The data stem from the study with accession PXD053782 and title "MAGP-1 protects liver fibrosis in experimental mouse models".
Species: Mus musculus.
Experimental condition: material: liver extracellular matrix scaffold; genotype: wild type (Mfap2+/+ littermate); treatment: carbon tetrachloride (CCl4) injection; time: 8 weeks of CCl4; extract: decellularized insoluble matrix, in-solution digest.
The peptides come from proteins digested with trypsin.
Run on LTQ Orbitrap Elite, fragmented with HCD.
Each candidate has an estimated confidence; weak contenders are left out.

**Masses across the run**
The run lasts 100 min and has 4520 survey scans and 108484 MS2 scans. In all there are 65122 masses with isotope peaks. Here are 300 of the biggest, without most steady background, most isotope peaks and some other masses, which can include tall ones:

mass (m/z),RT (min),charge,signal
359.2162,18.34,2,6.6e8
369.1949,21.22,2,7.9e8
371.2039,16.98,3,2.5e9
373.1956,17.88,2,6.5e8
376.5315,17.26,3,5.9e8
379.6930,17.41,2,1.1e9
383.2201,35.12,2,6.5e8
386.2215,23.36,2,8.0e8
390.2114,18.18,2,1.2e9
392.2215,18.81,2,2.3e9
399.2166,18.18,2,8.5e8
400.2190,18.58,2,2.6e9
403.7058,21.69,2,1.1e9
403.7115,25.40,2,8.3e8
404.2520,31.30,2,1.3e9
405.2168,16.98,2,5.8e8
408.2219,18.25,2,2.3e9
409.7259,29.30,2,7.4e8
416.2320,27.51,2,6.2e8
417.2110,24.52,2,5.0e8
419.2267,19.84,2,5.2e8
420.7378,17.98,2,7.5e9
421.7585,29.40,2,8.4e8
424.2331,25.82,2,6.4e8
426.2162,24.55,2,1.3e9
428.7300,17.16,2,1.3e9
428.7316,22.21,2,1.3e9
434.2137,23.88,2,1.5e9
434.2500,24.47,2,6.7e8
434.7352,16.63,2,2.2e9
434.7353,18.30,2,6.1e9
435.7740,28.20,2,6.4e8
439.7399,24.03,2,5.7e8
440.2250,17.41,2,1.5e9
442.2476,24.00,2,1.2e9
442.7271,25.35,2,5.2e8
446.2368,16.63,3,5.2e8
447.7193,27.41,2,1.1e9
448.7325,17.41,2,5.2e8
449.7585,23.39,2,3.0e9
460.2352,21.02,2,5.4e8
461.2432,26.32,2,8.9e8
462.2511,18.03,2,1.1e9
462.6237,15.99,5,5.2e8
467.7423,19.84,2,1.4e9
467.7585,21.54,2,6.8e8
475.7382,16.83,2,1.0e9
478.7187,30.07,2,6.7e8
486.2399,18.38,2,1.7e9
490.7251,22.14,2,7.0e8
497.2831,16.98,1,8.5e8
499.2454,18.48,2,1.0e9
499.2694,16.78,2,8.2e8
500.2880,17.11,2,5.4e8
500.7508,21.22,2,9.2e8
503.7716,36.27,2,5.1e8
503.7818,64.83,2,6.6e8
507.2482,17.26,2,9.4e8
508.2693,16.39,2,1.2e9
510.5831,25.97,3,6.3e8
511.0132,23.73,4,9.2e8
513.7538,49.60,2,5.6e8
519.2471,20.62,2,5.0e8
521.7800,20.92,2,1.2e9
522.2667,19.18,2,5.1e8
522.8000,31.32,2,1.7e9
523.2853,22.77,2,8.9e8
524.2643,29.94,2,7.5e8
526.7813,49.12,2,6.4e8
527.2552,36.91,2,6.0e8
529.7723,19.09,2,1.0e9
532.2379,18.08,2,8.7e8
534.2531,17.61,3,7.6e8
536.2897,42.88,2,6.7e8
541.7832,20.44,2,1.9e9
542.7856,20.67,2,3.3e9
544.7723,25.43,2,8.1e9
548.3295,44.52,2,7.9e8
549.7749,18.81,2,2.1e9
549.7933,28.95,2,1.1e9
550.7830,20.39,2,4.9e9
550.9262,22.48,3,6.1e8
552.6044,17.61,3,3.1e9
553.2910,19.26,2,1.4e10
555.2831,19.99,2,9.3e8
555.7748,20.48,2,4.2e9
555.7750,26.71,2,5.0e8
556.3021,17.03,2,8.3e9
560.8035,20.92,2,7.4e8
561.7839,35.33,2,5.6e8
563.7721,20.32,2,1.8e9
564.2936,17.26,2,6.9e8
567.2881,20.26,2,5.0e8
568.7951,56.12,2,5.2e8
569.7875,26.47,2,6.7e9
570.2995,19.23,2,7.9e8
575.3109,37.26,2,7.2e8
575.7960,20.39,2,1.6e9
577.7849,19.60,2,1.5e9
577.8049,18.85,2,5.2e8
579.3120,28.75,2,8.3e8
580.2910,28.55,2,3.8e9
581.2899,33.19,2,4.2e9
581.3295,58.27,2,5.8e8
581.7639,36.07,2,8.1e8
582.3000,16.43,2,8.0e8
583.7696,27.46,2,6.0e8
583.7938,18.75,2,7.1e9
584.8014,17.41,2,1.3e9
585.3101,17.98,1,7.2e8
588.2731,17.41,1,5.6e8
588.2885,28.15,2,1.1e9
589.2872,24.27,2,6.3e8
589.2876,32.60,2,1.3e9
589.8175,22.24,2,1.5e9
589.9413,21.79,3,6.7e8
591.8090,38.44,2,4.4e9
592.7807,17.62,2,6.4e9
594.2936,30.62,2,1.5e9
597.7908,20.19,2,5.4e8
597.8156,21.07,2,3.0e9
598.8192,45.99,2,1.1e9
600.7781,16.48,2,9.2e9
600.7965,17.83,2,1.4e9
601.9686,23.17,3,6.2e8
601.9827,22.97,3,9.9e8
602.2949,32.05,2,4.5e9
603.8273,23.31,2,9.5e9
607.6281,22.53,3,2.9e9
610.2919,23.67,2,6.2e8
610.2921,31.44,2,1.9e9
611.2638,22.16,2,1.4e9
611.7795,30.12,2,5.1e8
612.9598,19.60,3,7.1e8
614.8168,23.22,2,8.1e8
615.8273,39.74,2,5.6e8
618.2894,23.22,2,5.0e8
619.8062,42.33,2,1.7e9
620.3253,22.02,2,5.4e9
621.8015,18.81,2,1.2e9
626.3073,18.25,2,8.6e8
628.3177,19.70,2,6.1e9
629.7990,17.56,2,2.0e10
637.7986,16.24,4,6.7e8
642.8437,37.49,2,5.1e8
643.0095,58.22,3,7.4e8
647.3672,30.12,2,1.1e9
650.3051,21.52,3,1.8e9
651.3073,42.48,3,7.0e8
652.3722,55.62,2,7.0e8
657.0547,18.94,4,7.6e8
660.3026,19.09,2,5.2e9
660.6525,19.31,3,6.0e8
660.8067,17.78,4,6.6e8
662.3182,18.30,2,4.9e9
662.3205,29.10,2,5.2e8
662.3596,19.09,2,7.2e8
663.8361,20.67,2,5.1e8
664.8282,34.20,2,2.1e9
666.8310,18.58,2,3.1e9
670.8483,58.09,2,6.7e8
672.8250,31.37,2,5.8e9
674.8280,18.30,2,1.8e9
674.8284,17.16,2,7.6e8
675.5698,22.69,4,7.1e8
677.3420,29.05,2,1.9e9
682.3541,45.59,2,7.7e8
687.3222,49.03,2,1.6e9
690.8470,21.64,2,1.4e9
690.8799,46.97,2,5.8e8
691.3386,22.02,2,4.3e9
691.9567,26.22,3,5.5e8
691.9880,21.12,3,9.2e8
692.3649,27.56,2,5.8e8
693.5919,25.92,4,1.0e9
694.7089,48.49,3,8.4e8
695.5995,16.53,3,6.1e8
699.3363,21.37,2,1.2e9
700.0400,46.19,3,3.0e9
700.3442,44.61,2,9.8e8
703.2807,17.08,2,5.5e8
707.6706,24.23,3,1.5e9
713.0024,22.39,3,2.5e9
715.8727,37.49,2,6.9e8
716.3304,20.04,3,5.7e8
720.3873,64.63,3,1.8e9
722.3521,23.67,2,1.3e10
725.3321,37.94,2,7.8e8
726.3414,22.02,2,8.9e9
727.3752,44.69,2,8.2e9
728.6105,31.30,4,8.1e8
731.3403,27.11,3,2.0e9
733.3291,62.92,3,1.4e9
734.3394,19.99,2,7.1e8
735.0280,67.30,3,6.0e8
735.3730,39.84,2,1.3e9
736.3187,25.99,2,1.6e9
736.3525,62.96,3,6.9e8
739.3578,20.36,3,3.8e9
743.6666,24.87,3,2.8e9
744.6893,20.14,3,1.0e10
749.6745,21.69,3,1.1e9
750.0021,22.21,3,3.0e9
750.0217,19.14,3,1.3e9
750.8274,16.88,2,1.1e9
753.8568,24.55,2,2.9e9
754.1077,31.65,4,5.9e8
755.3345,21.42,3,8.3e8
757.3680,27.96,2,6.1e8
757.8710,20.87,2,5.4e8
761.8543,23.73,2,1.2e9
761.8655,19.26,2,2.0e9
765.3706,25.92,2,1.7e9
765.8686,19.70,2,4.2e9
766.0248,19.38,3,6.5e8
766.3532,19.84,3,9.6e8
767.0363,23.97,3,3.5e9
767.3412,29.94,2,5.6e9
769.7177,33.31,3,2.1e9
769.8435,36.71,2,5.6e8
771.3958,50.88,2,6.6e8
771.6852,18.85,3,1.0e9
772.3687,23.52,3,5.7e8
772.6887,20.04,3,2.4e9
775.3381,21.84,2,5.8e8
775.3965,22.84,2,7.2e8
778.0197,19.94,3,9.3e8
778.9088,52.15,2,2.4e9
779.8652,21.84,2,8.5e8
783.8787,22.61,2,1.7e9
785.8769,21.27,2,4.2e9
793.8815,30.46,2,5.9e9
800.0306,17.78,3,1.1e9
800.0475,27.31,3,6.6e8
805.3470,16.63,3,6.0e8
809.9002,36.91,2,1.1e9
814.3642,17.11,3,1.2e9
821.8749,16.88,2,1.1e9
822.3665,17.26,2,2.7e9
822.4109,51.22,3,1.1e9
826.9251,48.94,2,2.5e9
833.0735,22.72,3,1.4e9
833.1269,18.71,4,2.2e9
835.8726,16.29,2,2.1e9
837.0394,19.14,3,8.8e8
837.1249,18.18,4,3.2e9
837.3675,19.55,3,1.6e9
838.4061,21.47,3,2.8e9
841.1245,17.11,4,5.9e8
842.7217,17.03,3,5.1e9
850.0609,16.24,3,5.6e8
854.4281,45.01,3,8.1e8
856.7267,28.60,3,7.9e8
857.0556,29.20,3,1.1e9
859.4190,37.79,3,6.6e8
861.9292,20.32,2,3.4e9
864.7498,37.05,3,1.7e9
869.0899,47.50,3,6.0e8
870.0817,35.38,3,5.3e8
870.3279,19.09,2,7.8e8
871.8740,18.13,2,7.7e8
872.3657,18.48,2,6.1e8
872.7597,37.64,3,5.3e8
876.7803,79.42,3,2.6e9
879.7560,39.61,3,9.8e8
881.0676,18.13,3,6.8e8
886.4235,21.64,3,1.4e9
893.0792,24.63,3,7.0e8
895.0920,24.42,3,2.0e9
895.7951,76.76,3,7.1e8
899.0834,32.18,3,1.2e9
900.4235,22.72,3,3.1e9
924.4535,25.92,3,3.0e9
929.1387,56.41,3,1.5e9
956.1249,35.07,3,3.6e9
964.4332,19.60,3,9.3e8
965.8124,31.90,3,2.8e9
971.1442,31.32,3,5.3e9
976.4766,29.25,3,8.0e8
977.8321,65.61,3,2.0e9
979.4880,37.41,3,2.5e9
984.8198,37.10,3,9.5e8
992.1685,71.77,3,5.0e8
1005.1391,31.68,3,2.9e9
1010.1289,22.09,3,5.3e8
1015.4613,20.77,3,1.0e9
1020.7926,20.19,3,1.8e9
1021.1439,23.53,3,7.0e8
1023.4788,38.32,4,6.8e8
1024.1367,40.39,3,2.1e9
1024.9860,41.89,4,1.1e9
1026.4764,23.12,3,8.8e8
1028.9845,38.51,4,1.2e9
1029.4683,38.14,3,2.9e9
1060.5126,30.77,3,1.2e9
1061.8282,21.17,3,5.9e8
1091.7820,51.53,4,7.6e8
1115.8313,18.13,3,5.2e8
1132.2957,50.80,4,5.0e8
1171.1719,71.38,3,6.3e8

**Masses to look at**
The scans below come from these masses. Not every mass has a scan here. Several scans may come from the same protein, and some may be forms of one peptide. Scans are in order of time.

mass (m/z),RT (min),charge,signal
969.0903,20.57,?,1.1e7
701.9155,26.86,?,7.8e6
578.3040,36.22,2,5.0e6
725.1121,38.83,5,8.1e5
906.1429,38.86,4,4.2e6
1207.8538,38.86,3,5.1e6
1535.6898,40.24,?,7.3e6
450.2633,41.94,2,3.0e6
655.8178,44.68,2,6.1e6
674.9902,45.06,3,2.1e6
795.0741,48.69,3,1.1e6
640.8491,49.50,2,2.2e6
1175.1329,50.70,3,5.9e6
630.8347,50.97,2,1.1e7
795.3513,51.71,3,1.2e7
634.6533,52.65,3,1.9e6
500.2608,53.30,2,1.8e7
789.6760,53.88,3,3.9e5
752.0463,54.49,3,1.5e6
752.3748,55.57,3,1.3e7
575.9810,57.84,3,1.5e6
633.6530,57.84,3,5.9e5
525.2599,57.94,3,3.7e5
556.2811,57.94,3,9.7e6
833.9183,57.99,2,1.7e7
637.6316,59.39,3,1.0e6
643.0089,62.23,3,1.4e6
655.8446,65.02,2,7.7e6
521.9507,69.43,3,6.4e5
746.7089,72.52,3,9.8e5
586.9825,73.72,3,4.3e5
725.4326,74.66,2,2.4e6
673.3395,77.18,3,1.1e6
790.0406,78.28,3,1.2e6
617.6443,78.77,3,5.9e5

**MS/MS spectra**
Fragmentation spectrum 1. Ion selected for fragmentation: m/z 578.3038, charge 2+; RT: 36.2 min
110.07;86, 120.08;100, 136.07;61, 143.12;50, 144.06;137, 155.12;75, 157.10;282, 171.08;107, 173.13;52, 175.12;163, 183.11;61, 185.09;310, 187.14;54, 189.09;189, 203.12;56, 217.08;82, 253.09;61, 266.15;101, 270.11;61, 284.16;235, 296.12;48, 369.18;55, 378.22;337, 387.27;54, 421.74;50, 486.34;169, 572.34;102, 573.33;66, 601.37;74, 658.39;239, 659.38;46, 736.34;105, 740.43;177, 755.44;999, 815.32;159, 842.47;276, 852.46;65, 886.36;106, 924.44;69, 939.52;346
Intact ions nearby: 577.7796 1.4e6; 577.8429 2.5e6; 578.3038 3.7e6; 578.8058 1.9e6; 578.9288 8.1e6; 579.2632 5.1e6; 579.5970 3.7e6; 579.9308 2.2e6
Peaks accounted for: 175.12 is y1 +R; 387.27 is y3 +VL; 486.34 is y4 +V; 601.37 is y5 +D; 658.39 is y6 +G; 755.44 is y7 +P; 378.22 is y7++; 842.47 is y8 +S; 421.74 is y8++; 939.52 is y9 +P; 217.08 is b2 +DT; 296.12 is b3-H2O; 189.09 is a2; 157.10 is internal PS-CO; 185.09 is internal PS; 270.11 is internal PGD; 369.18 is internal PGDV
Peptide call: DTPSPGDVVLR, high

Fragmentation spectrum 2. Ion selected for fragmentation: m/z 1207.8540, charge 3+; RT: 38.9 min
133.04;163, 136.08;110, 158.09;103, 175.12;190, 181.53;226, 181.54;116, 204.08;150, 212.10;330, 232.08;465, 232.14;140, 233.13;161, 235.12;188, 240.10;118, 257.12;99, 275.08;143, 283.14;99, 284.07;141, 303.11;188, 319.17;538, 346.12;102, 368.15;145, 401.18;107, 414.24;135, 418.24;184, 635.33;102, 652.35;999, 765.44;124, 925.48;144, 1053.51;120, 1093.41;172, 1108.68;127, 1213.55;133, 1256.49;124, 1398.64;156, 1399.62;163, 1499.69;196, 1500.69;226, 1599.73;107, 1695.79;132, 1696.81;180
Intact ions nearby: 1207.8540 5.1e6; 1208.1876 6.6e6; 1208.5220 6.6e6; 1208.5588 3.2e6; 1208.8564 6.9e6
Peaks accounted for: 175.12 is y1 +R; 232.14 is y2 +G; 319.17 is y3 +S; 418.24 is y4 +V; 652.35 is y6 +PH; 765.44 is y7 +L; 925.48 is y8 +C(cam); 1053.51 is y9 +Q; 1213.55 is y10 +C(cam); 1398.64 is y12 +GQ; 1499.69 is y13 +T; 1695.79 is y15 +PV; 232.08 is b2 +AC(cam); 303.11 is b3 +A; 158.09 is y1-NH3; 635.33 is y6-NH3; 204.08 is a2; 212.10 is internal NP; 235.12 is internal PH; 257.12 is internal QQ; 275.08 is internal C(cam)N; 346.12 is internal AC(cam)N; 133.04 is Imm-C(cam); 136.08 is Imm-Y; 1500.69 is y13 13C; 1696.81 is y15 13C
Peptide call: AC(cam)AC(cam)NPYGTVQQQSSC(cam)NPVTGQC(cam)QC(cam)LPHVSGR, fairly high

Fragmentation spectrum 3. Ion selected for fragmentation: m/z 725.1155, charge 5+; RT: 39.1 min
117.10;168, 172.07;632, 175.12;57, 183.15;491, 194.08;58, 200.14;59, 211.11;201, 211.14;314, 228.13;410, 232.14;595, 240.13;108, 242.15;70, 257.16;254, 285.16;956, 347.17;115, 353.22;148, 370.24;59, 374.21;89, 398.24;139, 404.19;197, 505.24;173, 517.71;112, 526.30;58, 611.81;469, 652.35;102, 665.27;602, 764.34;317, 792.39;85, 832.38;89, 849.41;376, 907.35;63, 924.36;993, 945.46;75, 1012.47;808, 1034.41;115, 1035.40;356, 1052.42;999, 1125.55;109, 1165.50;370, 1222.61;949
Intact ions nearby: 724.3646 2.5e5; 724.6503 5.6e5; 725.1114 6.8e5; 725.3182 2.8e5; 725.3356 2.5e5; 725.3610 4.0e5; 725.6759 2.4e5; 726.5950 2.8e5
Same neutral mass as scan 2, at another charge and at about the same time. Recurring here: scan 2's y1, y2 and y6.
Peaks accounted for: 175.12 is y1 +R; 232.14 is y2 +G; 652.35 is y6
Peptide call: AC(cam)AC(cam)NPYGTVQQQSSC(cam)NPVTGQC(cam)QC(cam)LPHVSGR, low
Probably co-isolated: VQPIYGGTNEIMK [z=2] - 228.13 is b2; 792.39 is y7; 849.41 is y8; 1012.47 is y9; 1222.61 is y11

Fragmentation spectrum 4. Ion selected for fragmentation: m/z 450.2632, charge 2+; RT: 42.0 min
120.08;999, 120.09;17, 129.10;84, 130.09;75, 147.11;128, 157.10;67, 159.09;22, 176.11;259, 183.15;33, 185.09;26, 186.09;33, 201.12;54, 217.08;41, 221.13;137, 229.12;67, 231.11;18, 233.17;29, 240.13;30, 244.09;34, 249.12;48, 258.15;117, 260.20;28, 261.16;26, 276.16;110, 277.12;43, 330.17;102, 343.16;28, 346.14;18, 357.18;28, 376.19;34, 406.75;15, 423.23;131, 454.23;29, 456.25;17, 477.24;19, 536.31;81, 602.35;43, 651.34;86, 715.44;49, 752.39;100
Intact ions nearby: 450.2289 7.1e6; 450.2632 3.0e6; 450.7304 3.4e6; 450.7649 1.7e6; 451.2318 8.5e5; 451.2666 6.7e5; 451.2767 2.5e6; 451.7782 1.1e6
Peaks accounted for: 147.11 is y1 +K; 260.20 is y2 +L; 602.35 is y5 +DQV; 715.44 is y6 +L; 406.75 is y7++ +P; 185.09 is b2 +SP; 129.10 is y1-H2O; 130.09 is y1-NH3; 157.10 is a2
Peptide call: SPLDQVLK, fairly high
Probably co-isolated: FTDLFEK [z=2] - 249.12 is b2; 276.16 is y2; 423.23 is y3; 477.24 is b4; 536.31 is y4; 651.34 is y5; 752.39 is y6

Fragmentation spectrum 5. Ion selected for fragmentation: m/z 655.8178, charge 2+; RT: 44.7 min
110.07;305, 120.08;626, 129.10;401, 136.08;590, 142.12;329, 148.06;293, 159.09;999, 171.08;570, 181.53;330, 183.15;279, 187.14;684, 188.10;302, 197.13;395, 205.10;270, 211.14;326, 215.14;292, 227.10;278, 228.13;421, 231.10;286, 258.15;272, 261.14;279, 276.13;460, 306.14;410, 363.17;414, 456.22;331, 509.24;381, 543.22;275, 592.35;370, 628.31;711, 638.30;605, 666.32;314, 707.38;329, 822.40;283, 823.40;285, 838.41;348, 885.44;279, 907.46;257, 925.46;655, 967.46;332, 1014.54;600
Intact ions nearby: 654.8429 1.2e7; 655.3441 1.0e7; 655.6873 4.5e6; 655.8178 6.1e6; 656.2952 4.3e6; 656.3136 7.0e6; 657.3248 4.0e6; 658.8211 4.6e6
Peaks accounted for: 592.35 is y5; 707.38 is y6 +D; 838.41 is y7 +M; 967.46 is y8 +E; 215.14 is b2 +IT; 129.10 is y1-H2O; 258.15 is y2-NH3; 197.13 is b2-H2O; 187.14 is a2; 120.08 is Imm-F
Peptide call: ITEEMDGFLQK, high

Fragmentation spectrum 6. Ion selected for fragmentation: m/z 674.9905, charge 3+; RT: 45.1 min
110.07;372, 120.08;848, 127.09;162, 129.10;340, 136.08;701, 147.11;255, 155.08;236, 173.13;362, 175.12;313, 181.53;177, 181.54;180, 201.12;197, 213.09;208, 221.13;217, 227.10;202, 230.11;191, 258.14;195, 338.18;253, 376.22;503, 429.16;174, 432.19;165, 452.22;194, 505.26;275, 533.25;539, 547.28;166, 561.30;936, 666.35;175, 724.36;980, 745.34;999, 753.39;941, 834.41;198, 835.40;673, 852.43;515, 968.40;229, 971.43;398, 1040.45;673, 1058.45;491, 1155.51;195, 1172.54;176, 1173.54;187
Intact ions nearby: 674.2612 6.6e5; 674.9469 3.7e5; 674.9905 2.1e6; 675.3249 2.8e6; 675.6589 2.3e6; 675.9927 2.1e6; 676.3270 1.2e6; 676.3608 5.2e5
Peaks accounted for: 147.11 is y1 +K; 376.22 is y3 +TQ; 561.30 is y5 +GQ; 724.36 is y6 +Y; 533.25 is b4; 971.43 is b8; 1058.45 is b9 +S; 129.10 is y1-H2O; 258.14 is y2-NH3; 834.41 is y7-H2O; 835.40 is y7-NH3; 1040.45 is b9-H2O; 221.13 is a2; 173.13 is internal SL-CO; 201.12 is internal SL; 213.09 is internal PD; 227.10 is internal PE; 230.11 is internal QT; 429.16 is internal DPES; 110.07 is Imm-H; 120.08 is Imm-F; 136.08 is Imm-Y
Peptide call: FTFHPDPESLQYGQTQK, high

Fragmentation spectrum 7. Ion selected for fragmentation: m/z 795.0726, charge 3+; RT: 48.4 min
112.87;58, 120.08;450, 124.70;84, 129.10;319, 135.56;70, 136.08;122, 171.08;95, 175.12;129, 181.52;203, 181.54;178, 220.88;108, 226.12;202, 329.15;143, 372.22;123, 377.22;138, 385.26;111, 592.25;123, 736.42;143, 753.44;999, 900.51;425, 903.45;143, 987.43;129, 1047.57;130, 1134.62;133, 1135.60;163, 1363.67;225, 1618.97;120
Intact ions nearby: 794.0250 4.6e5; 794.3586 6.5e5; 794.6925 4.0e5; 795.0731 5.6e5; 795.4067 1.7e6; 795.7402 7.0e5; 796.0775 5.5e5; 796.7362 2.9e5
Peaks accounted for: 372.22 is y3 +PQK; 753.44 is y6 +PQR; 377.22 is y6++; 900.51 is y7 +F; 1047.57 is y8 +F; 1363.67 is y11 +NDS; 129.10 is y1-H2O; 736.42 is y6-NH3; 226.12 is b2-NH3; 903.45 is b8-H2O; 120.08 is Imm-F; 136.08 is Imm-Y
Peptide call: KNVN(deam)ISYTVNDSFFPQRPQK, medium; else KN(deam)VNISYTVNDSFFPQRPQK, very low

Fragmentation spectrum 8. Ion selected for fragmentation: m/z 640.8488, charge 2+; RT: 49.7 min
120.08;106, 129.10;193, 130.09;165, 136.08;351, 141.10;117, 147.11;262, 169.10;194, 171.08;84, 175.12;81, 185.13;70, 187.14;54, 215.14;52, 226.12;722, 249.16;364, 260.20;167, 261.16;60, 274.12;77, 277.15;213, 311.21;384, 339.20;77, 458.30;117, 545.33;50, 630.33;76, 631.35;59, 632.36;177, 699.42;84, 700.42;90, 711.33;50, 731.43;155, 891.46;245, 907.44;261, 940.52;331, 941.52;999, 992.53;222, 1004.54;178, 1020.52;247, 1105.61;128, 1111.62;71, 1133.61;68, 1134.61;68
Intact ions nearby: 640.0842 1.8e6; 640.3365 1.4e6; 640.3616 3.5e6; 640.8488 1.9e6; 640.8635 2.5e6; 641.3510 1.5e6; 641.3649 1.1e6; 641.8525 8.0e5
Peaks accounted for: 147.11 is y1 +K; 260.20 is y2 +I; 458.30 is y4 +PT; 545.33 is y5 +S; 632.36 is y6 +S; 731.43 is y7 +V; 891.46 is y8 +C(cam); 1004.54 is y9 +L; 277.15 is b2 +LY; 129.10 is y1-H2O; 130.09 is y1-NH3; 249.16 is a2; 136.08 is Imm-Y
Peptide call: LYLC(cam)VSSPTIK, high
Probably co-isolated: RTPFGAYGGLLK [z=2] - 630.33 is b6; 907.44 is b9; 1020.52 is b10; 1133.61 is b11

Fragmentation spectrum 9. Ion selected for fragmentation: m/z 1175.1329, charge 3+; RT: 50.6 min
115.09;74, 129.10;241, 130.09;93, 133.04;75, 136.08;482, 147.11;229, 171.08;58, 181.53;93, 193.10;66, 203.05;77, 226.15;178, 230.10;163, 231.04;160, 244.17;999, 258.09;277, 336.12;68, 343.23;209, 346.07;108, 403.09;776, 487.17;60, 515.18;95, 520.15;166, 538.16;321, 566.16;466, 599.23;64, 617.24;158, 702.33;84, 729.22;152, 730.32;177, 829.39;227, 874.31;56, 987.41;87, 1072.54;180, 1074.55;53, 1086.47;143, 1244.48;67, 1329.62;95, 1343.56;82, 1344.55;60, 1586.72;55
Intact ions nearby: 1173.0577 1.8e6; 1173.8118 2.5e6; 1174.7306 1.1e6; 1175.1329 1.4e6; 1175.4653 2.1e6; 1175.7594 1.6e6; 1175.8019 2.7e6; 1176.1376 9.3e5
Peaks accounted for: 147.11 is y1 +K; 244.17 is y2 +P; 343.23 is y3 +V; 1072.54 is y11; 1586.72 is y15; 231.04 is b2 +C(pyrocam)S; 346.07 is b3 +D; 403.09 is b4 +G; 566.16 is b5 +Y; 729.22 is b6 +Y; 129.10 is y1-H2O; 130.09 is y1-NH3; 226.15 is y2-H2O; 203.05 is a2; 538.16 is a5; 230.10 is internal PC(cam)-CO; 258.09 is internal PC(cam); 336.12 is internal DGY; 515.18 is internal PC(cam)PC(cam); 133.04 is Imm-C(cam); 136.08 is Imm-Y
Peptide call: C(pyrocam)SDGYYGDSTLGTSSDC(cam)QPC(cam)PC(cam)PGGSSC(cam)AIVPK, low

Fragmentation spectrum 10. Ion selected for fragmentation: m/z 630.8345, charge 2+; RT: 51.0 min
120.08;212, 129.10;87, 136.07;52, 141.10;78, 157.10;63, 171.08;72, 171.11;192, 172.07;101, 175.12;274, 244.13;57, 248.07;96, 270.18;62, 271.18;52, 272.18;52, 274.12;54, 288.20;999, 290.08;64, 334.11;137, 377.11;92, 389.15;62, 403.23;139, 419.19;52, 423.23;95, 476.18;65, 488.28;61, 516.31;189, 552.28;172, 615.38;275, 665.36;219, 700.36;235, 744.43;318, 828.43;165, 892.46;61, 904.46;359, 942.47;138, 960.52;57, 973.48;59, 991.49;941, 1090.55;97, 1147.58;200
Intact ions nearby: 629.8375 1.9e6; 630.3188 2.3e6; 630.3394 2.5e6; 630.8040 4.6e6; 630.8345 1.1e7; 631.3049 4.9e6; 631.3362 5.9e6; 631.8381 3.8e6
Peaks accounted for: 175.12 is y1 +R; 288.20 is y2 +L; 403.23 is y3 +D; 516.31 is y4 +I; 615.38 is y5 +V; 744.43 is y6 +E; 904.46 is y7 +C(cam); 991.49 is y8 +S; 1090.55 is y9 +V; 1147.58 is y10 +G; 171.11 is b2 +LG; 270.18 is b3 +V; 973.48 is b9; 271.18 is y2-NH3; 129.10 is internal GV-CO; 157.10 is internal GV; 244.13 is internal GVS; 248.07 is internal SC(cam); 290.08 is internal C(cam)E; 377.11 is internal SC(cam)E; 389.15 is internal C(cam)EV; 476.18 is internal VSC(cam)E
Peptide call: LGVSC(cam)EVIDLR, high
Probably co-isolated: GNFNYIEFTR [z=2] - 172.07 is b2; 423.23 is y3; 552.28 is y4; 665.36 is y5; 828.43 is y6; 942.47 is y7

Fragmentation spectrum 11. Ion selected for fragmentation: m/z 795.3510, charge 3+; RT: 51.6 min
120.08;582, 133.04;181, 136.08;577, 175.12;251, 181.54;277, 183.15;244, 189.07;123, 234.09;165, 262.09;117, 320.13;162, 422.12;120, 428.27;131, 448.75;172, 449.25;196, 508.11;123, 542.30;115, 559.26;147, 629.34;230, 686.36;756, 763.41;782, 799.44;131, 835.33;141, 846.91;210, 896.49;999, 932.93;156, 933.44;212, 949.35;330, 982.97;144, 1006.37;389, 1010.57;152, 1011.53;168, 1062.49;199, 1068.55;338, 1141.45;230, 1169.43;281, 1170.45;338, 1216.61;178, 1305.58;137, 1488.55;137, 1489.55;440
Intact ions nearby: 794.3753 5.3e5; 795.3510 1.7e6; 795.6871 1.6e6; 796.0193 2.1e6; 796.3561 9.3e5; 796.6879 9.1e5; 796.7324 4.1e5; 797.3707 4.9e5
Peaks accounted for: 175.12 is y1 +R; 428.27 is y4 +GPV; 542.30 is y5 +N; 629.34 is y6 +S; 686.36 is y7 +G; 799.44 is y8 +L; 896.49 is y9 +P; 448.75 is y9++; 1011.53 is y10 +D; 1068.55 is y11 +G; 559.26 is b4; 949.35 is b7 +C(cam)DD; 1006.37 is b8 +G; 1169.43 is b9 +Y; 1488.55 is b12 +FGD; 1141.45 is a9; 320.13 is internal FGD; 120.08 is Imm-F; 133.04 is Imm-C(cam); 136.08 is Imm-Y; 449.25 is y9++ 13C; 1170.45 is b9 13C
Peptide call: RC(cam)ELC(cam)DDGYFGDPLGSNGPVR, high

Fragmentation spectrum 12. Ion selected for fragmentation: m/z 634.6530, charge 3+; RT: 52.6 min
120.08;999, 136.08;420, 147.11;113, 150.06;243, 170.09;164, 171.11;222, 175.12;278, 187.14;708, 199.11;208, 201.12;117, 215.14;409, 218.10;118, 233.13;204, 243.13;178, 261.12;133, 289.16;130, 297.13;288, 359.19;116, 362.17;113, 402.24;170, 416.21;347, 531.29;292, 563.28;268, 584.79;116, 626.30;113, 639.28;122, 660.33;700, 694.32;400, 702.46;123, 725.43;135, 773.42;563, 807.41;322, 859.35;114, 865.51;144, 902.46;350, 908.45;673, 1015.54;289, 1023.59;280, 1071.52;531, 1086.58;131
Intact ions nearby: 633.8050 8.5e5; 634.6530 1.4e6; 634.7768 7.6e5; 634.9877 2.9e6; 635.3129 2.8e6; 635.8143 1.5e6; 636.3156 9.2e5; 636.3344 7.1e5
Peaks accounted for: 175.12 is y1 +R; 289.16 is y2 +N; 402.24 is y3 +L; 531.29 is y4 +E; 660.33 is y5 +E; 773.42 is y6 +I; 902.46 is y7 +E; 1015.54 is y8 +L; 1086.58 is y9 +A; 215.14 is b2 +TL; 187.14 is a2
Peptide call: TLAGEN(deam)QTALEIEELNR, medium; else TLAGENQ(deam)TALEIEELNR, very low

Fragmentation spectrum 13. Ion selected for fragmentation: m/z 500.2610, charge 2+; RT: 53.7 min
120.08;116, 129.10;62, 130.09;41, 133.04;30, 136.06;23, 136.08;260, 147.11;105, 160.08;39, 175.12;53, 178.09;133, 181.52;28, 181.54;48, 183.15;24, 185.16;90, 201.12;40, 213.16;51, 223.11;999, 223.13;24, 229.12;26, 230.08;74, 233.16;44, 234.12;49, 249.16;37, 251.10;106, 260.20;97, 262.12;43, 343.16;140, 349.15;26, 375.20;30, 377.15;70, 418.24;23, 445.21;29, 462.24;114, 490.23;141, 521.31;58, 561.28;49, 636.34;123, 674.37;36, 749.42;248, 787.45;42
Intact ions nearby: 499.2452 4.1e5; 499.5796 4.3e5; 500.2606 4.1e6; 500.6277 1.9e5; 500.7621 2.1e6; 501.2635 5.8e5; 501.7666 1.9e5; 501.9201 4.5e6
Peaks accounted for: 147.11 is y1 +K; 260.20 is y2 +I; 521.31 is y4 +NF; 636.34 is y5 +D; 749.42 is y6 +L; 251.10 is b2 +SY; 129.10 is y1-H2O; 130.09 is y1-NH3; 223.11 is a2; 201.12 is internal LD-CO; 229.12 is internal LD; 230.08 is internal DN; 234.12 is internal NF-CO; 262.12 is internal NF; 343.16 is internal LDN; 375.20 is internal NFI; 377.15 is internal DNF; 490.23 is internal LDNF; 120.08 is Imm-F; 136.08 is Imm-Y
Peptide call: SYLDNFIK, high

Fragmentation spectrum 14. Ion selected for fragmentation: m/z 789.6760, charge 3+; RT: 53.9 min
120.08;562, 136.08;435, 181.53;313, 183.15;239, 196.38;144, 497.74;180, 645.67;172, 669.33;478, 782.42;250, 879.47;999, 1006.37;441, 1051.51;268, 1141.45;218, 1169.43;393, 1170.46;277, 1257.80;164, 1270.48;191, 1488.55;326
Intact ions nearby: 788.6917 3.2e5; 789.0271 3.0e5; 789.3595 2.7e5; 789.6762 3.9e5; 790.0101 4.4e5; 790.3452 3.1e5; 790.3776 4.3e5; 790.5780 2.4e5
Peaks accounted for: 669.33 is y7; 782.42 is y8 +L; 879.47 is y9 +P; 497.74 is y10++ +D; 1051.51 is y11 +G; 1006.37 is b8; 1169.43 is b9 +Y; 1488.55 is b12 +FGD; 120.08 is Imm-F; 136.08 is Imm-Y
Peptide call: RC(cam)ELC(cam)DDGYFGDPLGSN(-nh3)GPVR, very low

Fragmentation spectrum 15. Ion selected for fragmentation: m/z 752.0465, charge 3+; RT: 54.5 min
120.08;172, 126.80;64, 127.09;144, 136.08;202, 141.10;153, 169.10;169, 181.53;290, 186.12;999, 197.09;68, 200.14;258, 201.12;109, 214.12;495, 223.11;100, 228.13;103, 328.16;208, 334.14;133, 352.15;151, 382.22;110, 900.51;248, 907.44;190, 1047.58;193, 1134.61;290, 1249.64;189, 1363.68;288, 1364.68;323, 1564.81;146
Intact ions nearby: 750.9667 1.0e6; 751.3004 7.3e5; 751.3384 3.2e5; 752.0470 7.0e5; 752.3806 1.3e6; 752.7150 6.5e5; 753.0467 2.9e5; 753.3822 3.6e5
Peaks accounted for: 900.51 is y7; 1047.58 is y8 +F; 1134.61 is y9 +S; 1249.64 is y10 +D; 1363.68 is y11 +N; 907.44 is y15++; 214.12 is b2 +NV; 328.16 is b3 +N; 197.09 is b2-NH3; 186.12 is a2; 200.14 is internal NI-CO; 201.12 is internal IS; 228.13 is internal NI; 334.14 is internal SYT-H2O; 352.15 is internal SYT; 382.22 is internal PQR; 120.08 is Imm-F; 136.08 is Imm-Y; 1364.68 is y11 13C
Peptide call: NVNISYTVNDSFFPQRPQK, fairly high

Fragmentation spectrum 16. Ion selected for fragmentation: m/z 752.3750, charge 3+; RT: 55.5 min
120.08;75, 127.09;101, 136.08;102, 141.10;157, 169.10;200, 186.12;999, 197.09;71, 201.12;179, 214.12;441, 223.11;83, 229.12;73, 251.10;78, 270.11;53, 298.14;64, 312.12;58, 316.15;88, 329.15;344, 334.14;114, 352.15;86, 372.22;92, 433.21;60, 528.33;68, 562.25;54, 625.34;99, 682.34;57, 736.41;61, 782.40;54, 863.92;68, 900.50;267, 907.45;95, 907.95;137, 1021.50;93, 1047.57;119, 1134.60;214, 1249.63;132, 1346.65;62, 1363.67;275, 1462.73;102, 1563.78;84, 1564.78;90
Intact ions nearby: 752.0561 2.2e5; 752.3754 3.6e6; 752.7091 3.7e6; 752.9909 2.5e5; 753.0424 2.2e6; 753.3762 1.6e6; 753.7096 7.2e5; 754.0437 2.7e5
Relative to scan 15, the neutral mass is about 0.99 Da heavier. The peaks in common include that scan's b2, y7, y8, y9, y10, y11 and y15++. Moved by the same mass: that scan's b3 to 329.15.
Peaks accounted for: 372.22 is y3 +PQK; 528.33 is y4 +R; 900.50 is y7 +FPQ; 1047.57 is y8 +F; 1134.60 is y9 +S; 1249.63 is y10 +D; 1363.67 is y11 +N; 682.34 is y11++; 1462.73 is y12 +V; 1563.78 is y13 +T; 782.40 is y13++; 863.92 is y14++ +Y; 907.45 is y15++ +S; 1021.50 is y17++ +N(deam)I; 214.12 is b2 +NV; 329.15 is b3 +N(deam); 736.41 is y6-NH3; 1346.65 is y11-NH3; 197.09 is b2-NH3; 312.12 is b3-NH3; 186.12 is a2; 201.12 is internal IS; 223.11 is internal SY-CO; 229.12 is internal N(deam)I; 251.10 is internal SY; 298.14 is internal N(deam)IS-H2O; 316.15 is internal N(deam)IS; 334.14 is internal SYT-H2O; 352.15 is internal SYT; 120.08 is Imm-F; 136.08 is Imm-Y; 907.95 is y15++ 13C; 1564.78 is y13 13C
Peptide call: NVN(deam)ISYTVNDSFFPQRPQK, high

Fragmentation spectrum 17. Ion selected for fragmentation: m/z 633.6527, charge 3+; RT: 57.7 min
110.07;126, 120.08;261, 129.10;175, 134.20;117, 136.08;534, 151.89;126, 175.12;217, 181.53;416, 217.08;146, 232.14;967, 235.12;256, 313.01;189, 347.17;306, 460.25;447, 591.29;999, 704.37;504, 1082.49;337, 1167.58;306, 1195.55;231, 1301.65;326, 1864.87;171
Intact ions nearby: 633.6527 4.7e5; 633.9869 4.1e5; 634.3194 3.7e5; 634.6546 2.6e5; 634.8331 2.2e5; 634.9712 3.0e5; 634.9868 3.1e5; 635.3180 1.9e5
Peaks accounted for: 175.12 is y1 +R; 232.14 is y2 +G; 347.17 is y3 +N(deam); 460.25 is y4 +L; 591.29 is y5 +M; 704.37 is y6 +L; 1301.65 is y12; 1082.49 is b10; 217.08 is internal TD; 235.12 is internal PH; 110.07 is Imm-H; 136.08 is Imm-Y
Peptide call: LSYPHPGTDNLLMLN(deam)GR, high

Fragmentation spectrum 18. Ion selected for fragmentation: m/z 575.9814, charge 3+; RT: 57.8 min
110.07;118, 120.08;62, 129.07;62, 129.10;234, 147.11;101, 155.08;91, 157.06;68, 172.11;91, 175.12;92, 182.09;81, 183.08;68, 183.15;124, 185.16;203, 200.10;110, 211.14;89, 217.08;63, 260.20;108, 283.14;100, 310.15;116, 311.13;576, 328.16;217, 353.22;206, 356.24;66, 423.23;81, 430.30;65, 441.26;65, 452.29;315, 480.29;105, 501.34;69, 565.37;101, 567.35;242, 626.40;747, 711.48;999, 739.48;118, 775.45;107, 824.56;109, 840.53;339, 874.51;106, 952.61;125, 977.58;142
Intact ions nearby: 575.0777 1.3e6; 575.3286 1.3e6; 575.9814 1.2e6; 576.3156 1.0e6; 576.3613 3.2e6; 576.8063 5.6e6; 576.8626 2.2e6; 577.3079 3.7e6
Peaks accounted for: 175.12 is y1 +R; 626.40 is y5; 739.48 is y6 +I; 840.53 is y7 +T; 977.58 is y8 +H; 480.29 is y8-H2O++; 452.29 is internal PLIQ; 110.07 is Imm-H; 120.08 is Imm-F
Peptide call: GGSSEIAFHTIPLIQR, fairly high

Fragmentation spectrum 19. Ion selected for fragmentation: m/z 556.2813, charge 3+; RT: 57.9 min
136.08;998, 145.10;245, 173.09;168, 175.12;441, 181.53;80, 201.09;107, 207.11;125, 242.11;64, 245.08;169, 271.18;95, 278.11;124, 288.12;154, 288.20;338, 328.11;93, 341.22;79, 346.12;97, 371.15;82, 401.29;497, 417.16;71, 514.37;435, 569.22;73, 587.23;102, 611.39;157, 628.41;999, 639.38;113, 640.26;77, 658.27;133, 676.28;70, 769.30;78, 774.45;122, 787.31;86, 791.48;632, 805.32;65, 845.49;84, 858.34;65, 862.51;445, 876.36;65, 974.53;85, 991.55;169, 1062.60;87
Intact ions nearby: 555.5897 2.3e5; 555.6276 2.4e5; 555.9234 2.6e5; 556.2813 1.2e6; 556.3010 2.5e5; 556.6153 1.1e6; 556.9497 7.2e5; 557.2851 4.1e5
Peaks accounted for: 175.12 is y1 +R; 288.20 is y2 +L; 401.29 is y3 +L; 514.37 is y4 +L; 628.41 is y5 +N; 791.48 is y6 +Y; 862.51 is y7 +A; 991.55 is y8 +E; 1062.60 is y9 +A; 173.09 is b2 +TA; 288.12 is b3 +N(deam); 417.16 is b4 +E; 676.28 is b7 +TSA; 805.32 is b8 +E; 876.36 is b9 +A; 271.18 is y2-NH3; 611.39 is y5-NH3; 774.45 is y6-NH3; 845.49 is y7-NH3; 974.53 is y8-NH3; 587.23 is b6-H2O; 658.27 is b7-H2O; 787.31 is b8-H2O; 858.34 is b9-H2O; 145.10 is a2; 201.09 is internal AE; 245.08 is internal N(deam)E; 278.11 is internal YN; 328.11 is internal N(deam)ET-H2O; 341.22 is internal NLL; 346.12 is internal N(deam)ET; 136.08 is Imm-Y
Peptide call: TAN(deam)ETSAEAYNLLLR, high

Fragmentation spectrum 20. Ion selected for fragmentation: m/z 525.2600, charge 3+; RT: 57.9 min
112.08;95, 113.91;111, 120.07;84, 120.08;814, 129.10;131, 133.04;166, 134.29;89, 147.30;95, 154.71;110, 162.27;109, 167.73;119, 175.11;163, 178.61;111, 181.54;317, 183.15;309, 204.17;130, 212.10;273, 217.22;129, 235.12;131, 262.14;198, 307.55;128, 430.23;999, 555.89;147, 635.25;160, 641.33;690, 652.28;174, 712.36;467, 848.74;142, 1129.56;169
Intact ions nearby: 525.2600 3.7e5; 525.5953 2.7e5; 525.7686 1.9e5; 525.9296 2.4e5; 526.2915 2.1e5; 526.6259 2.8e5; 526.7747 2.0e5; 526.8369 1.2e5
Peaks accounted for: 262.14 is y2 +DK; 430.23 is y4 +PA; 641.33 is y6 +PN; 712.36 is y7 +A; 652.28 is b6; 129.10 is y1-H2O; 635.25 is b6-NH3; 212.10 is internal NP; 120.08 is Imm-F
Peptide call: EGFFGNPLAPNPADK, fairly high

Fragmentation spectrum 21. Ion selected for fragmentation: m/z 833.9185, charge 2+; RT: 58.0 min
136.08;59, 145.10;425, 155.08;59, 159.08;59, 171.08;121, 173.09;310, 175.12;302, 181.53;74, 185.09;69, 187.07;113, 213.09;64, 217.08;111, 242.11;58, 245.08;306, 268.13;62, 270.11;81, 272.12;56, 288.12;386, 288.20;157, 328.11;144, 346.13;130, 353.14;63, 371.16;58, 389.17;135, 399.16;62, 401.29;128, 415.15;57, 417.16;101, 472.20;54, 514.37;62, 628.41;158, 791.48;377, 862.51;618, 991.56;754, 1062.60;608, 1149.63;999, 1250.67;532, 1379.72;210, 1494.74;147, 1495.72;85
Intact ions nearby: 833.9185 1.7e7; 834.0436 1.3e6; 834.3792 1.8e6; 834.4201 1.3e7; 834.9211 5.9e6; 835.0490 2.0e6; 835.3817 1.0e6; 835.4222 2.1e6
The same neutral mass as scan 19, at another charge and at about the same time. The peaks in common include scan 19's y2, y3, y4, y5, y6, y7, y8 and y9.
Peaks accounted for: 175.12 is y1 +R; 288.20 is y2 +L; 401.29 is y3 +L; 514.37 is y4 +L; 628.41 is y5 +N; 791.48 is y6 +Y; 862.51 is y7 +A; 991.56 is y8 +E; 1062.60 is y9 +A; 1149.63 is y10 +S; 1250.67 is y11 +T; 1379.72 is y12 +E; 1494.74 is y13 +N(deam); 173.09 is b2 +TA; 288.12 is b3 +N(deam); 417.16 is b4 +E; 155.08 is b2-H2O; 270.11 is b3-H2O; 145.10 is a2; 389.17 is a4; 159.08 is internal SA; 187.07 is internal AN(deam); 217.08 is internal N(deam)E-CO; 245.08 is internal N(deam)E; 272.12 is internal AEA; 328.11 is internal N(deam)ET-H2O; 346.13 is internal N(deam)ET; 136.08 is Imm-Y
Peptide call: TAN(deam)ETSAEAYNLLLR, high

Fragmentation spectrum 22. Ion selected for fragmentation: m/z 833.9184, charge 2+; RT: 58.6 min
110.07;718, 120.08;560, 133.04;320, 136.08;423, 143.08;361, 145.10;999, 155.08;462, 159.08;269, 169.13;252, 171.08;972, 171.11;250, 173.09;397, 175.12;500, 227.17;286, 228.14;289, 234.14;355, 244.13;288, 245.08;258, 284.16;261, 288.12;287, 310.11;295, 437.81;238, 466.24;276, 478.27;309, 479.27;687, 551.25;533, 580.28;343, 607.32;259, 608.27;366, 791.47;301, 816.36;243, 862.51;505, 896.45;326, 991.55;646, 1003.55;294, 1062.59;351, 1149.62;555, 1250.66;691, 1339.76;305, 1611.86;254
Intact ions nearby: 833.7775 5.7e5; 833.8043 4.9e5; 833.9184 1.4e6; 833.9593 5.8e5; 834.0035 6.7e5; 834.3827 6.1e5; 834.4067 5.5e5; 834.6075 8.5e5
The same neutral mass as scan 19, in a different charge state. Shared peaks include that scan's b2, b3, y1, y6, y7, y8 and y9.
Peaks accounted for: 175.12 is y1 +R; 791.47 is y6; 862.51 is y7 +A; 991.55 is y8 +E; 1062.59 is y9 +A; 1149.62 is y10 +S; 1250.66 is y11 +T; 173.09 is b2 +TA; 288.12 is b3 +N(deam); 155.08 is b2-H2O; 145.10 is a2; 136.08 is Imm-Y
Peptide call: TAN(deam)ETSAEAYNLLLR, fairly high

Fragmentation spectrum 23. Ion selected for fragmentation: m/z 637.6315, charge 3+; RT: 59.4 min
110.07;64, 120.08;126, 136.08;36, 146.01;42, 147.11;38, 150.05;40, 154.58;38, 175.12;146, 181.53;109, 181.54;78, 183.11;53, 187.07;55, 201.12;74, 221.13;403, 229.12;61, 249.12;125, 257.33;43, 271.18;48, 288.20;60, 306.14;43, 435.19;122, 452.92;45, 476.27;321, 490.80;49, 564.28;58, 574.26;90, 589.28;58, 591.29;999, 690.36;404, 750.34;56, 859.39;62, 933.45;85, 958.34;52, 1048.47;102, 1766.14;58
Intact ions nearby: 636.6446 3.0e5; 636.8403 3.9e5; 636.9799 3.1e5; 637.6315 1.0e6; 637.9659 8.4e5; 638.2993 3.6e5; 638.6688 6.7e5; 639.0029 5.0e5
Peaks accounted for: 175.12 is y1 +R; 288.20 is y2 +L; 476.27 is y4 +GM; 591.29 is y5 +N(deam); 690.36 is y6 +V; 933.45 is y8 +NE; 1048.47 is y9 +D; 249.12 is b2 +TF; 306.14 is b3 +G; 435.19 is b4 +E; 271.18 is y2-NH3; 574.26 is y5-NH3; 221.13 is a2; 183.11 is internal VT-H2O; 187.07 is internal GE; 201.12 is internal VT; 229.12 is internal EV; 120.08 is Imm-F
Peptide call: TFGEVTDLDNEVN(deam)GMLR, high

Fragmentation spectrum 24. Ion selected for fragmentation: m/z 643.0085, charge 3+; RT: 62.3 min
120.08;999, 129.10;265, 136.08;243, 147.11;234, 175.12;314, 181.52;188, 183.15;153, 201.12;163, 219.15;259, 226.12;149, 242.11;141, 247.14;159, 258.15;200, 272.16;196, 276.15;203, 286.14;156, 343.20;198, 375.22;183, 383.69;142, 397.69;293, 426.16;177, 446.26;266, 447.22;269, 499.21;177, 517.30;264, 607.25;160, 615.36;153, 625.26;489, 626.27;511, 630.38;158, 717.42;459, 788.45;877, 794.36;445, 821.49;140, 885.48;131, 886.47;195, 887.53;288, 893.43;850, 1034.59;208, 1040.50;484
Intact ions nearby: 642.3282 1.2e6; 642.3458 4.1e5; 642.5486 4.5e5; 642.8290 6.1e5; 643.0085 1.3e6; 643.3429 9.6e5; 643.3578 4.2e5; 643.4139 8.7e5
Peaks accounted for: 147.11 is y1 +K; 276.15 is y2 +E; 375.22 is y3 +V; 446.26 is y4 +A; 517.30 is y5 +A; 630.38 is y6 +L; 717.42 is y7 +S; 788.45 is y8 +A; 887.53 is y9 +V; 1034.59 is y10 +F; 201.12 is b2 +TV; 626.27 is b5 +HC(cam)Q; 794.36 is b7 +PA; 397.69 is b7++; 893.43 is b8 +V; 447.22 is b8++; 1040.50 is b9 +F; 129.10 is y1-H2O; 258.15 is y2-H2O; 219.15 is internal VF-CO; 226.12 is internal QP; 247.14 is internal VF; 272.16 is internal ASL; 343.20 is internal ASLA; 426.16 is internal HC(cam)Q; 120.08 is Imm-F
Peptide call: TVHC(cam)QPAVFVASLAAVEK, high

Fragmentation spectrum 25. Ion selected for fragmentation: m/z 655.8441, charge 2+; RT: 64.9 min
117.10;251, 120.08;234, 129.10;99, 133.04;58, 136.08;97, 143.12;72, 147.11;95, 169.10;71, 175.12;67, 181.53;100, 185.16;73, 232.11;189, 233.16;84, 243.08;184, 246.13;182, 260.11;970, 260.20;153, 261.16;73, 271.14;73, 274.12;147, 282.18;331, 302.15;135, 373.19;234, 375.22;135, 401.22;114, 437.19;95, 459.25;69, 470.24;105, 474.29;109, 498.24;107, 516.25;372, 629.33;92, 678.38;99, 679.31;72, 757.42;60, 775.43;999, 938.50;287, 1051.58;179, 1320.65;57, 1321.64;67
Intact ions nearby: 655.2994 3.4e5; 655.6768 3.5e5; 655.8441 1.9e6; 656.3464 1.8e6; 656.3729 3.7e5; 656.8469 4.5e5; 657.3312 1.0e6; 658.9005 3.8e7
Peaks accounted for: 147.11 is y1 +K; 260.20 is y2 +L; 375.22 is y3 +D; 474.29 is y4 +V; 678.38 is y6 +GF; 775.43 is y7 +P; 938.50 is y8 +Y; 1051.58 is y9 +L; 260.11 is b2 +VC(cam); 373.19 is b3 +L; 129.10 is y1-H2O; 757.42 is y7-H2O; 232.11 is a2; 246.13 is internal C(cam)L-CO; 274.12 is internal C(cam)L; 302.15 is internal PGF; 401.22 is internal PGFV; 437.19 is internal C(cam)LY; 516.25 is internal PGFVD; 120.08 is Imm-F; 133.04 is Imm-C(cam); 136.08 is Imm-Y
Peptide call: VC(cam)LYPGFVDLK, high

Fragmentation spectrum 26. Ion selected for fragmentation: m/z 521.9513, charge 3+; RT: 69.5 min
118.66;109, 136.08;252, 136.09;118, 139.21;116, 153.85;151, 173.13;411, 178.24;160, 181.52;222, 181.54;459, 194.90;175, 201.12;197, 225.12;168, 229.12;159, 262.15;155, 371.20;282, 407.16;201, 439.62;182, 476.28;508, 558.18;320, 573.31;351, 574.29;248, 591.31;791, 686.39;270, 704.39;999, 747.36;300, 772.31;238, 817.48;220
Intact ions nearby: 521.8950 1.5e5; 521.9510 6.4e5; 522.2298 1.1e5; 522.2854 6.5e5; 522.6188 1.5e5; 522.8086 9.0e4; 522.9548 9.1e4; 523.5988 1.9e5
Peaks accounted for: 262.15 is y2 +SR; 476.28 is y4 +TL; 591.31 is y5 +D; 704.39 is y6 +L; 817.48 is y7 +L; 371.20 is b3 +IQE; 747.36 is b6 +YNV; 573.31 is y5-H2O; 574.29 is y5-NH3; 686.39 is y6-H2O; 225.12 is b2-NH3; 173.13 is internal LS-CO; 201.12 is internal LS; 229.12 is internal LD; 407.16 is internal EYN; 136.08 is Imm-Y
Peptide call: IQEYNVLLDTLSR, high

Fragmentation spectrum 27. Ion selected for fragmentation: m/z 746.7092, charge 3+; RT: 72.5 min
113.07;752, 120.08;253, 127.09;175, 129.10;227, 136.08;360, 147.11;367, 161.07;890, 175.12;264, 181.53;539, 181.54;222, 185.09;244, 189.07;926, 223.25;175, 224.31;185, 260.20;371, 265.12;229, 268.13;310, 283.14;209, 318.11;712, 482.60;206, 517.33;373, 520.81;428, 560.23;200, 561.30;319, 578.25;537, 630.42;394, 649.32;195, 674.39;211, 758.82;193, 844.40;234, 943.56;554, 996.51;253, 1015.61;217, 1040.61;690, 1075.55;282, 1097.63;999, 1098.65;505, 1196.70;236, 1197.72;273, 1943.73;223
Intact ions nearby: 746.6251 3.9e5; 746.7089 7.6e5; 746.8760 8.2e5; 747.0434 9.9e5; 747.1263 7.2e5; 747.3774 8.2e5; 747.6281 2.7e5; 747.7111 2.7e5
Peaks accounted for: 147.11 is y1 +K; 260.20 is y2 +L; 517.33 is y5 +GSI; 630.42 is y6 +L; 943.56 is y9 +GQQ; 1040.61 is y10 +P; 520.81 is y10++; 1097.63 is y11 +G; 1196.70 is y12 +V; 189.07 is b2 +GM; 318.11 is b3 +E; 129.10 is y1-H2O; 161.07 is a2; 185.09 is internal PS; 265.12 is internal TY; 283.14 is internal PGQ; 578.25 is internal PSTYE; 120.08 is Imm-F; 136.08 is Imm-Y
Peptide call: GMEFPSTYEVGPGQQLGSILK, high

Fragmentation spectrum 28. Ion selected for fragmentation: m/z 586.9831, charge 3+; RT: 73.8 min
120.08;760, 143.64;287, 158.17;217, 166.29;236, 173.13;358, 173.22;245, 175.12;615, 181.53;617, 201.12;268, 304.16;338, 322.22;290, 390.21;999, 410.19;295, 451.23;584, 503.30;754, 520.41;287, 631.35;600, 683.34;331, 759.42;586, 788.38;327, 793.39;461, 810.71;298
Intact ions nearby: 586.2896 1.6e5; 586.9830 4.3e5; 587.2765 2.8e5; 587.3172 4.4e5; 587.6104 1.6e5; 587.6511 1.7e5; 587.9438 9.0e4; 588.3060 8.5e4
Peaks accounted for: 175.12 is y1 +R; 390.21 is y4 +GAS; 503.30 is y5 +L; 631.35 is y6 +Q; 759.42 is y7 +Q; 788.38 is b8
Peptide call: ASTQSLAEVLQQLGASR, fairly high

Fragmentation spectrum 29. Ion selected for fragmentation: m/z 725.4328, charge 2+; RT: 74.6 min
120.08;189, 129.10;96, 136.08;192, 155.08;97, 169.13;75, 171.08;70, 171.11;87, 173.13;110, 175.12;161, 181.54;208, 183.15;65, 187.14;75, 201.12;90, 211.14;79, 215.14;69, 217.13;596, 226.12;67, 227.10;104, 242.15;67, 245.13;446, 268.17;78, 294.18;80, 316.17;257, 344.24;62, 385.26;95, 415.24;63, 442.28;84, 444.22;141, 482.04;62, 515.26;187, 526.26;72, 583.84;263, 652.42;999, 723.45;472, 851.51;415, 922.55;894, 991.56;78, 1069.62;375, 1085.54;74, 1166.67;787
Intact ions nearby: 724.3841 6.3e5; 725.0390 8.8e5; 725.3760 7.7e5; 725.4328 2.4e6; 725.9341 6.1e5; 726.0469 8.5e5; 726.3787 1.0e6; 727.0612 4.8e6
Peaks accounted for: 175.12 is y1 +R; 385.26 is y3 +PL; 442.28 is y4 +G; 652.42 is y6 +PL; 723.45 is y7 +A; 851.51 is y8 +Q; 922.55 is y9 +A; 1069.62 is y10 +F; 1166.67 is y11 +P; 583.84 is y11++; 171.11 is b2 +LG; 991.56 is b10-NH3; 155.08 is internal GP; 183.15 is internal IP-CO; 211.14 is internal IP; 217.13 is internal PF-CO; 245.13 is internal PF; 268.17 is internal GIP; 316.17 is internal PFA; 444.22 is internal PFAQ; 515.26 is internal PFAQA; 120.08 is Imm-F
Peptide call: LGIPFAQAPLGPLR, high

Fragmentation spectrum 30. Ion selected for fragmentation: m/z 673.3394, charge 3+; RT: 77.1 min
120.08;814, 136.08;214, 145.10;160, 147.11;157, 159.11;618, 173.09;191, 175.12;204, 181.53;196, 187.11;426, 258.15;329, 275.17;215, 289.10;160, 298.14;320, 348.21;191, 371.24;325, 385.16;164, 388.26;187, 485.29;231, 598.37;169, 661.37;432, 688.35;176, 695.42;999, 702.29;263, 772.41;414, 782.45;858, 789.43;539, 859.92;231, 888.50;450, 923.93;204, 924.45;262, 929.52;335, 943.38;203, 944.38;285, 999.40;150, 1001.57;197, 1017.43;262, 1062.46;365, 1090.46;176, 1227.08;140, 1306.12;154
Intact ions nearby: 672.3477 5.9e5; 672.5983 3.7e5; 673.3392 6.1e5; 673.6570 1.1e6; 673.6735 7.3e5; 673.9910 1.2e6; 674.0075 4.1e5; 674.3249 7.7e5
Peaks accounted for: 147.11 is y1 +K; 275.17 is y2 +Q; 388.26 is y3 +L; 661.37 is y5 +C(cam)L; 789.43 is y6 +Q; 888.50 is y7 +V; 772.41 is y14++; 187.11 is b2 +SV; 258.15 is b3 +A; 1017.43 is b11; 702.29 is b8-H2O; 159.11 is a2; 289.10 is internal AC(cam)G; 298.14 is internal PAE
Peptide call: SVAC(cam)GSASPAELVQC(cam)LLQK, high

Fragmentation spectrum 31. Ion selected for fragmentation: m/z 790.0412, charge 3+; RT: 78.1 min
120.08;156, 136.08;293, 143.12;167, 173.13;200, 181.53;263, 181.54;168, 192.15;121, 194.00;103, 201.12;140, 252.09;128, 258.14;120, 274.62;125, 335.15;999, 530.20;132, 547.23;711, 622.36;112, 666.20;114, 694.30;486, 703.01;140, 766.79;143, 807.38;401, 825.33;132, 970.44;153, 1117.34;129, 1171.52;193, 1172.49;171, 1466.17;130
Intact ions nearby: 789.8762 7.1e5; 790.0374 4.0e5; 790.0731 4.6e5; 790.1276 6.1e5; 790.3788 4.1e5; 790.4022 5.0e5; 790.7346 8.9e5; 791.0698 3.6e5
Peaks accounted for: 335.15 is y2 +C(cam)R; 547.23 is y4 +PD; 694.30 is y5 +F; 807.38 is y6 +L; 970.44 is y7 +Y; 1171.52 is y9 +SN; 201.12 is b2 +SL; 258.14 is b3 +G; 530.20 is y4-NH3; 173.13 is a2; 120.08 is Imm-F; 136.08 is Imm-Y
Peptide call: SLGIENPVC(cam)QVSNYLFPDC(cam)R, fairly high

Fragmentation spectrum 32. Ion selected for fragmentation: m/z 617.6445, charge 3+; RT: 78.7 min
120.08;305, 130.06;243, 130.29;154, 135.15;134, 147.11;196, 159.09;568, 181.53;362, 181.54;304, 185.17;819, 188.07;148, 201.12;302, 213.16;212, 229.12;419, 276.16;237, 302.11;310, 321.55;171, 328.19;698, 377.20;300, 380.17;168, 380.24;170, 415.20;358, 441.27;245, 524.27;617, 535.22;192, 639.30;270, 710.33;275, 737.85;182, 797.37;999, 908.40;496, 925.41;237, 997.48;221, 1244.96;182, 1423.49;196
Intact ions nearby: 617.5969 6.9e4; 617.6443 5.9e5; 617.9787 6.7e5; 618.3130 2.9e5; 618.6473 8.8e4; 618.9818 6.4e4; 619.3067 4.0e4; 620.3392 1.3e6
Peaks accounted for: 147.11 is y1 +K; 276.16 is y2 +E; 377.20 is y3 +T; 524.27 is y4 +F; 639.30 is y5 +N(deam); 710.33 is y6 +A; 797.37 is y7 +S; 925.41 is y8 +Q; 213.16 is b2 +VI; 328.19 is b3 +D; 441.27 is b4 +L; 908.40 is y8-NH3; 185.17 is a2; 201.12 is internal ID-CO; 229.12 is internal ID; 302.11 is internal WD; 415.20 is internal DLW; 120.08 is Imm-F; 159.09 is Imm-W
Peptide call: VIDLWDLAQSAN(deam)FTEK, high

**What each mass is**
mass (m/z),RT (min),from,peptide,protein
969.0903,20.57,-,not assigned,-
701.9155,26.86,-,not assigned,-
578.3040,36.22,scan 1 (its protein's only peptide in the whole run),DTPSPGDVVLR,Bin2 (rests on one peptide)
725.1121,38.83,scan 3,AC(cam)AC(cam)NPYGTVQQQSSC(cam)NPVTGQC(cam)QC(cam)LPHVSGR (uncertain),"Lamc1, if the peptide is right"
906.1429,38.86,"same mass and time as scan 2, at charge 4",AC(cam)AC(cam)NPYGTVQQQSSC(cam)NPVTGQC(cam)QC(cam)LPHVSGR,Lamc1
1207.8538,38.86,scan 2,AC(cam)AC(cam)NPYGTVQQQSSC(cam)NPVTGQC(cam)QC(cam)LPHVSGR,Lamc1
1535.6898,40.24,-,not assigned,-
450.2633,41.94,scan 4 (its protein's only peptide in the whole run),SPLDQVLK,Pxdc1 (rests on one peptide)
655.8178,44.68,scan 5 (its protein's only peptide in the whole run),ITEEMDGFLQK,Pmm2 (rests on one peptide)
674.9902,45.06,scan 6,FTFHPDPESLQYGQTQK,Bckdhb
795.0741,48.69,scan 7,KNVN(deam)ISYTVNDSFFPQRPQK (uncertain),Ces3a
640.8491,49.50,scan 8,LYLC(cam)VSSPTIK,Cpeb2 (or a close relative)
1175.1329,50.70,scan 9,C(pyrocam)SDGYYGDSTLGTSSDC(cam)QPC(cam)PC(cam)PGGSSC(cam)AIVPK (only a guess),"Lamc1, if the peptide is right"
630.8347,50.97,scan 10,LGVSC(cam)EVIDLR,Bckdhb
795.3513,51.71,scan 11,RC(cam)ELC(cam)DDGYFGDPLGSNGPVR,Lamc1
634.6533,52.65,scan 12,TLAGEN(deam)QTALEIEELNR (uncertain),Lamc1
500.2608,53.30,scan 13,SYLDNFIK,Pak4
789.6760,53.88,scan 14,RC(cam)ELC(cam)DDGYFGDPLGSN(-nh3)GPVR (only a guess),"Lamc1, if the peptide is right"
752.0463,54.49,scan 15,NVNISYTVNDSFFPQRPQK,Ces3a
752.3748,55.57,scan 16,NVN(deam)ISYTVNDSFFPQRPQK,Ces3a
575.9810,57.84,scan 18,GGSSEIAFHTIPLIQR,Retsat
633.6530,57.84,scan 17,LSYPHPGTDNLLMLN(deam)GR,Cpeb2
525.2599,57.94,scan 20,EGFFGNPLAPNPADK,Lamc1
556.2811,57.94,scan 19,TAN(deam)ETSAEAYNLLLR,Lamc1
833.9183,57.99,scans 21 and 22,TAN(deam)ETSAEAYNLLLR,Lamc1
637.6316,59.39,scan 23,TFGEVTDLDNEVN(deam)GMLR,Lamc1
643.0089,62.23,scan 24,TVHC(cam)QPAVFVASLAAVEK,Mcat
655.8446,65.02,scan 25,VC(cam)LYPGFVDLK,Alkbh3
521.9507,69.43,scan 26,IQEYNVLLDTLSR,Lrpap1
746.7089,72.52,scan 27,GMEFPSTYEVGPGQQLGSILK,Mcat
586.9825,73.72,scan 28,ASTQSLAEVLQQLGASR,Retsat
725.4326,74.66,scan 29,LGIPFAQAPLGPLR,Ces3a
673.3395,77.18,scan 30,SVAC(cam)GSASPAELVQC(cam)LLQK,Ces3a (or a close relative)
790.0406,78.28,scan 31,SLGIENPVC(cam)QVSNYLFPDC(cam)R,Mcat
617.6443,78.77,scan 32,VIDLWDLAQSAN(deam)FTEK,Lrpap1

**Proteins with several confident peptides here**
- Scans 2, 11, 12, 19, 20, 21, 22 and 23: 6 peptides of Laminin subunit gamma-1 (Lamc1, P02468). These scans cover residues 801-821, 864-878, 881-912, 1201-1232 and 1448-1464 of its 1607 residues. Scans 3, 9 and 14 may belong here too.
- Scans 6 and 10: 2 peptides of 2-oxoisovalerate dehydrogenase subunit beta, mitochondrial (Bckdhb, Q6P3A8). These scans cover residues 52-68 and 293-303 of its 390 residues.
- Scans 7, 15, 16, 29 and 30: 4 peptides of Carboxylesterase 3A (Ces3a, Q63880). These scans cover residues 64-77, 281-299 and 308-327 of its 571 residues. 1 of the peptides could also come from a close relative.
- Scans 8 and 17: 2 peptides of Cytoplasmic polyadenylation element-binding protein 2 (Cpeb2, Q812E0). These scans cover residues 206-222 and 334-344 of its 521 residues. 1 of the peptides could also come from a close relative.
- Scans 18 and 28: 2 peptides of All-trans-retinol 13,14-reductase (Retsat, Q64FW2). These scans cover residues 236-252 and 293-308 of its 609 residues.
- Scans 24, 27 and 31: 3 peptides of Malonyl-CoA-acyl carrier protein transacylase, mitochondrial (Mcat, Q8R3F5). These scans cover residues 115-132, 215-234 and 337-357 of its 381 residues.
- Scans 26 and 32: 2 peptides of Alpha-2-macroglobulin receptor-associated protein (Lrpap1, P55302). These scans cover residues 186-198 and 260-275 of its 360 residues.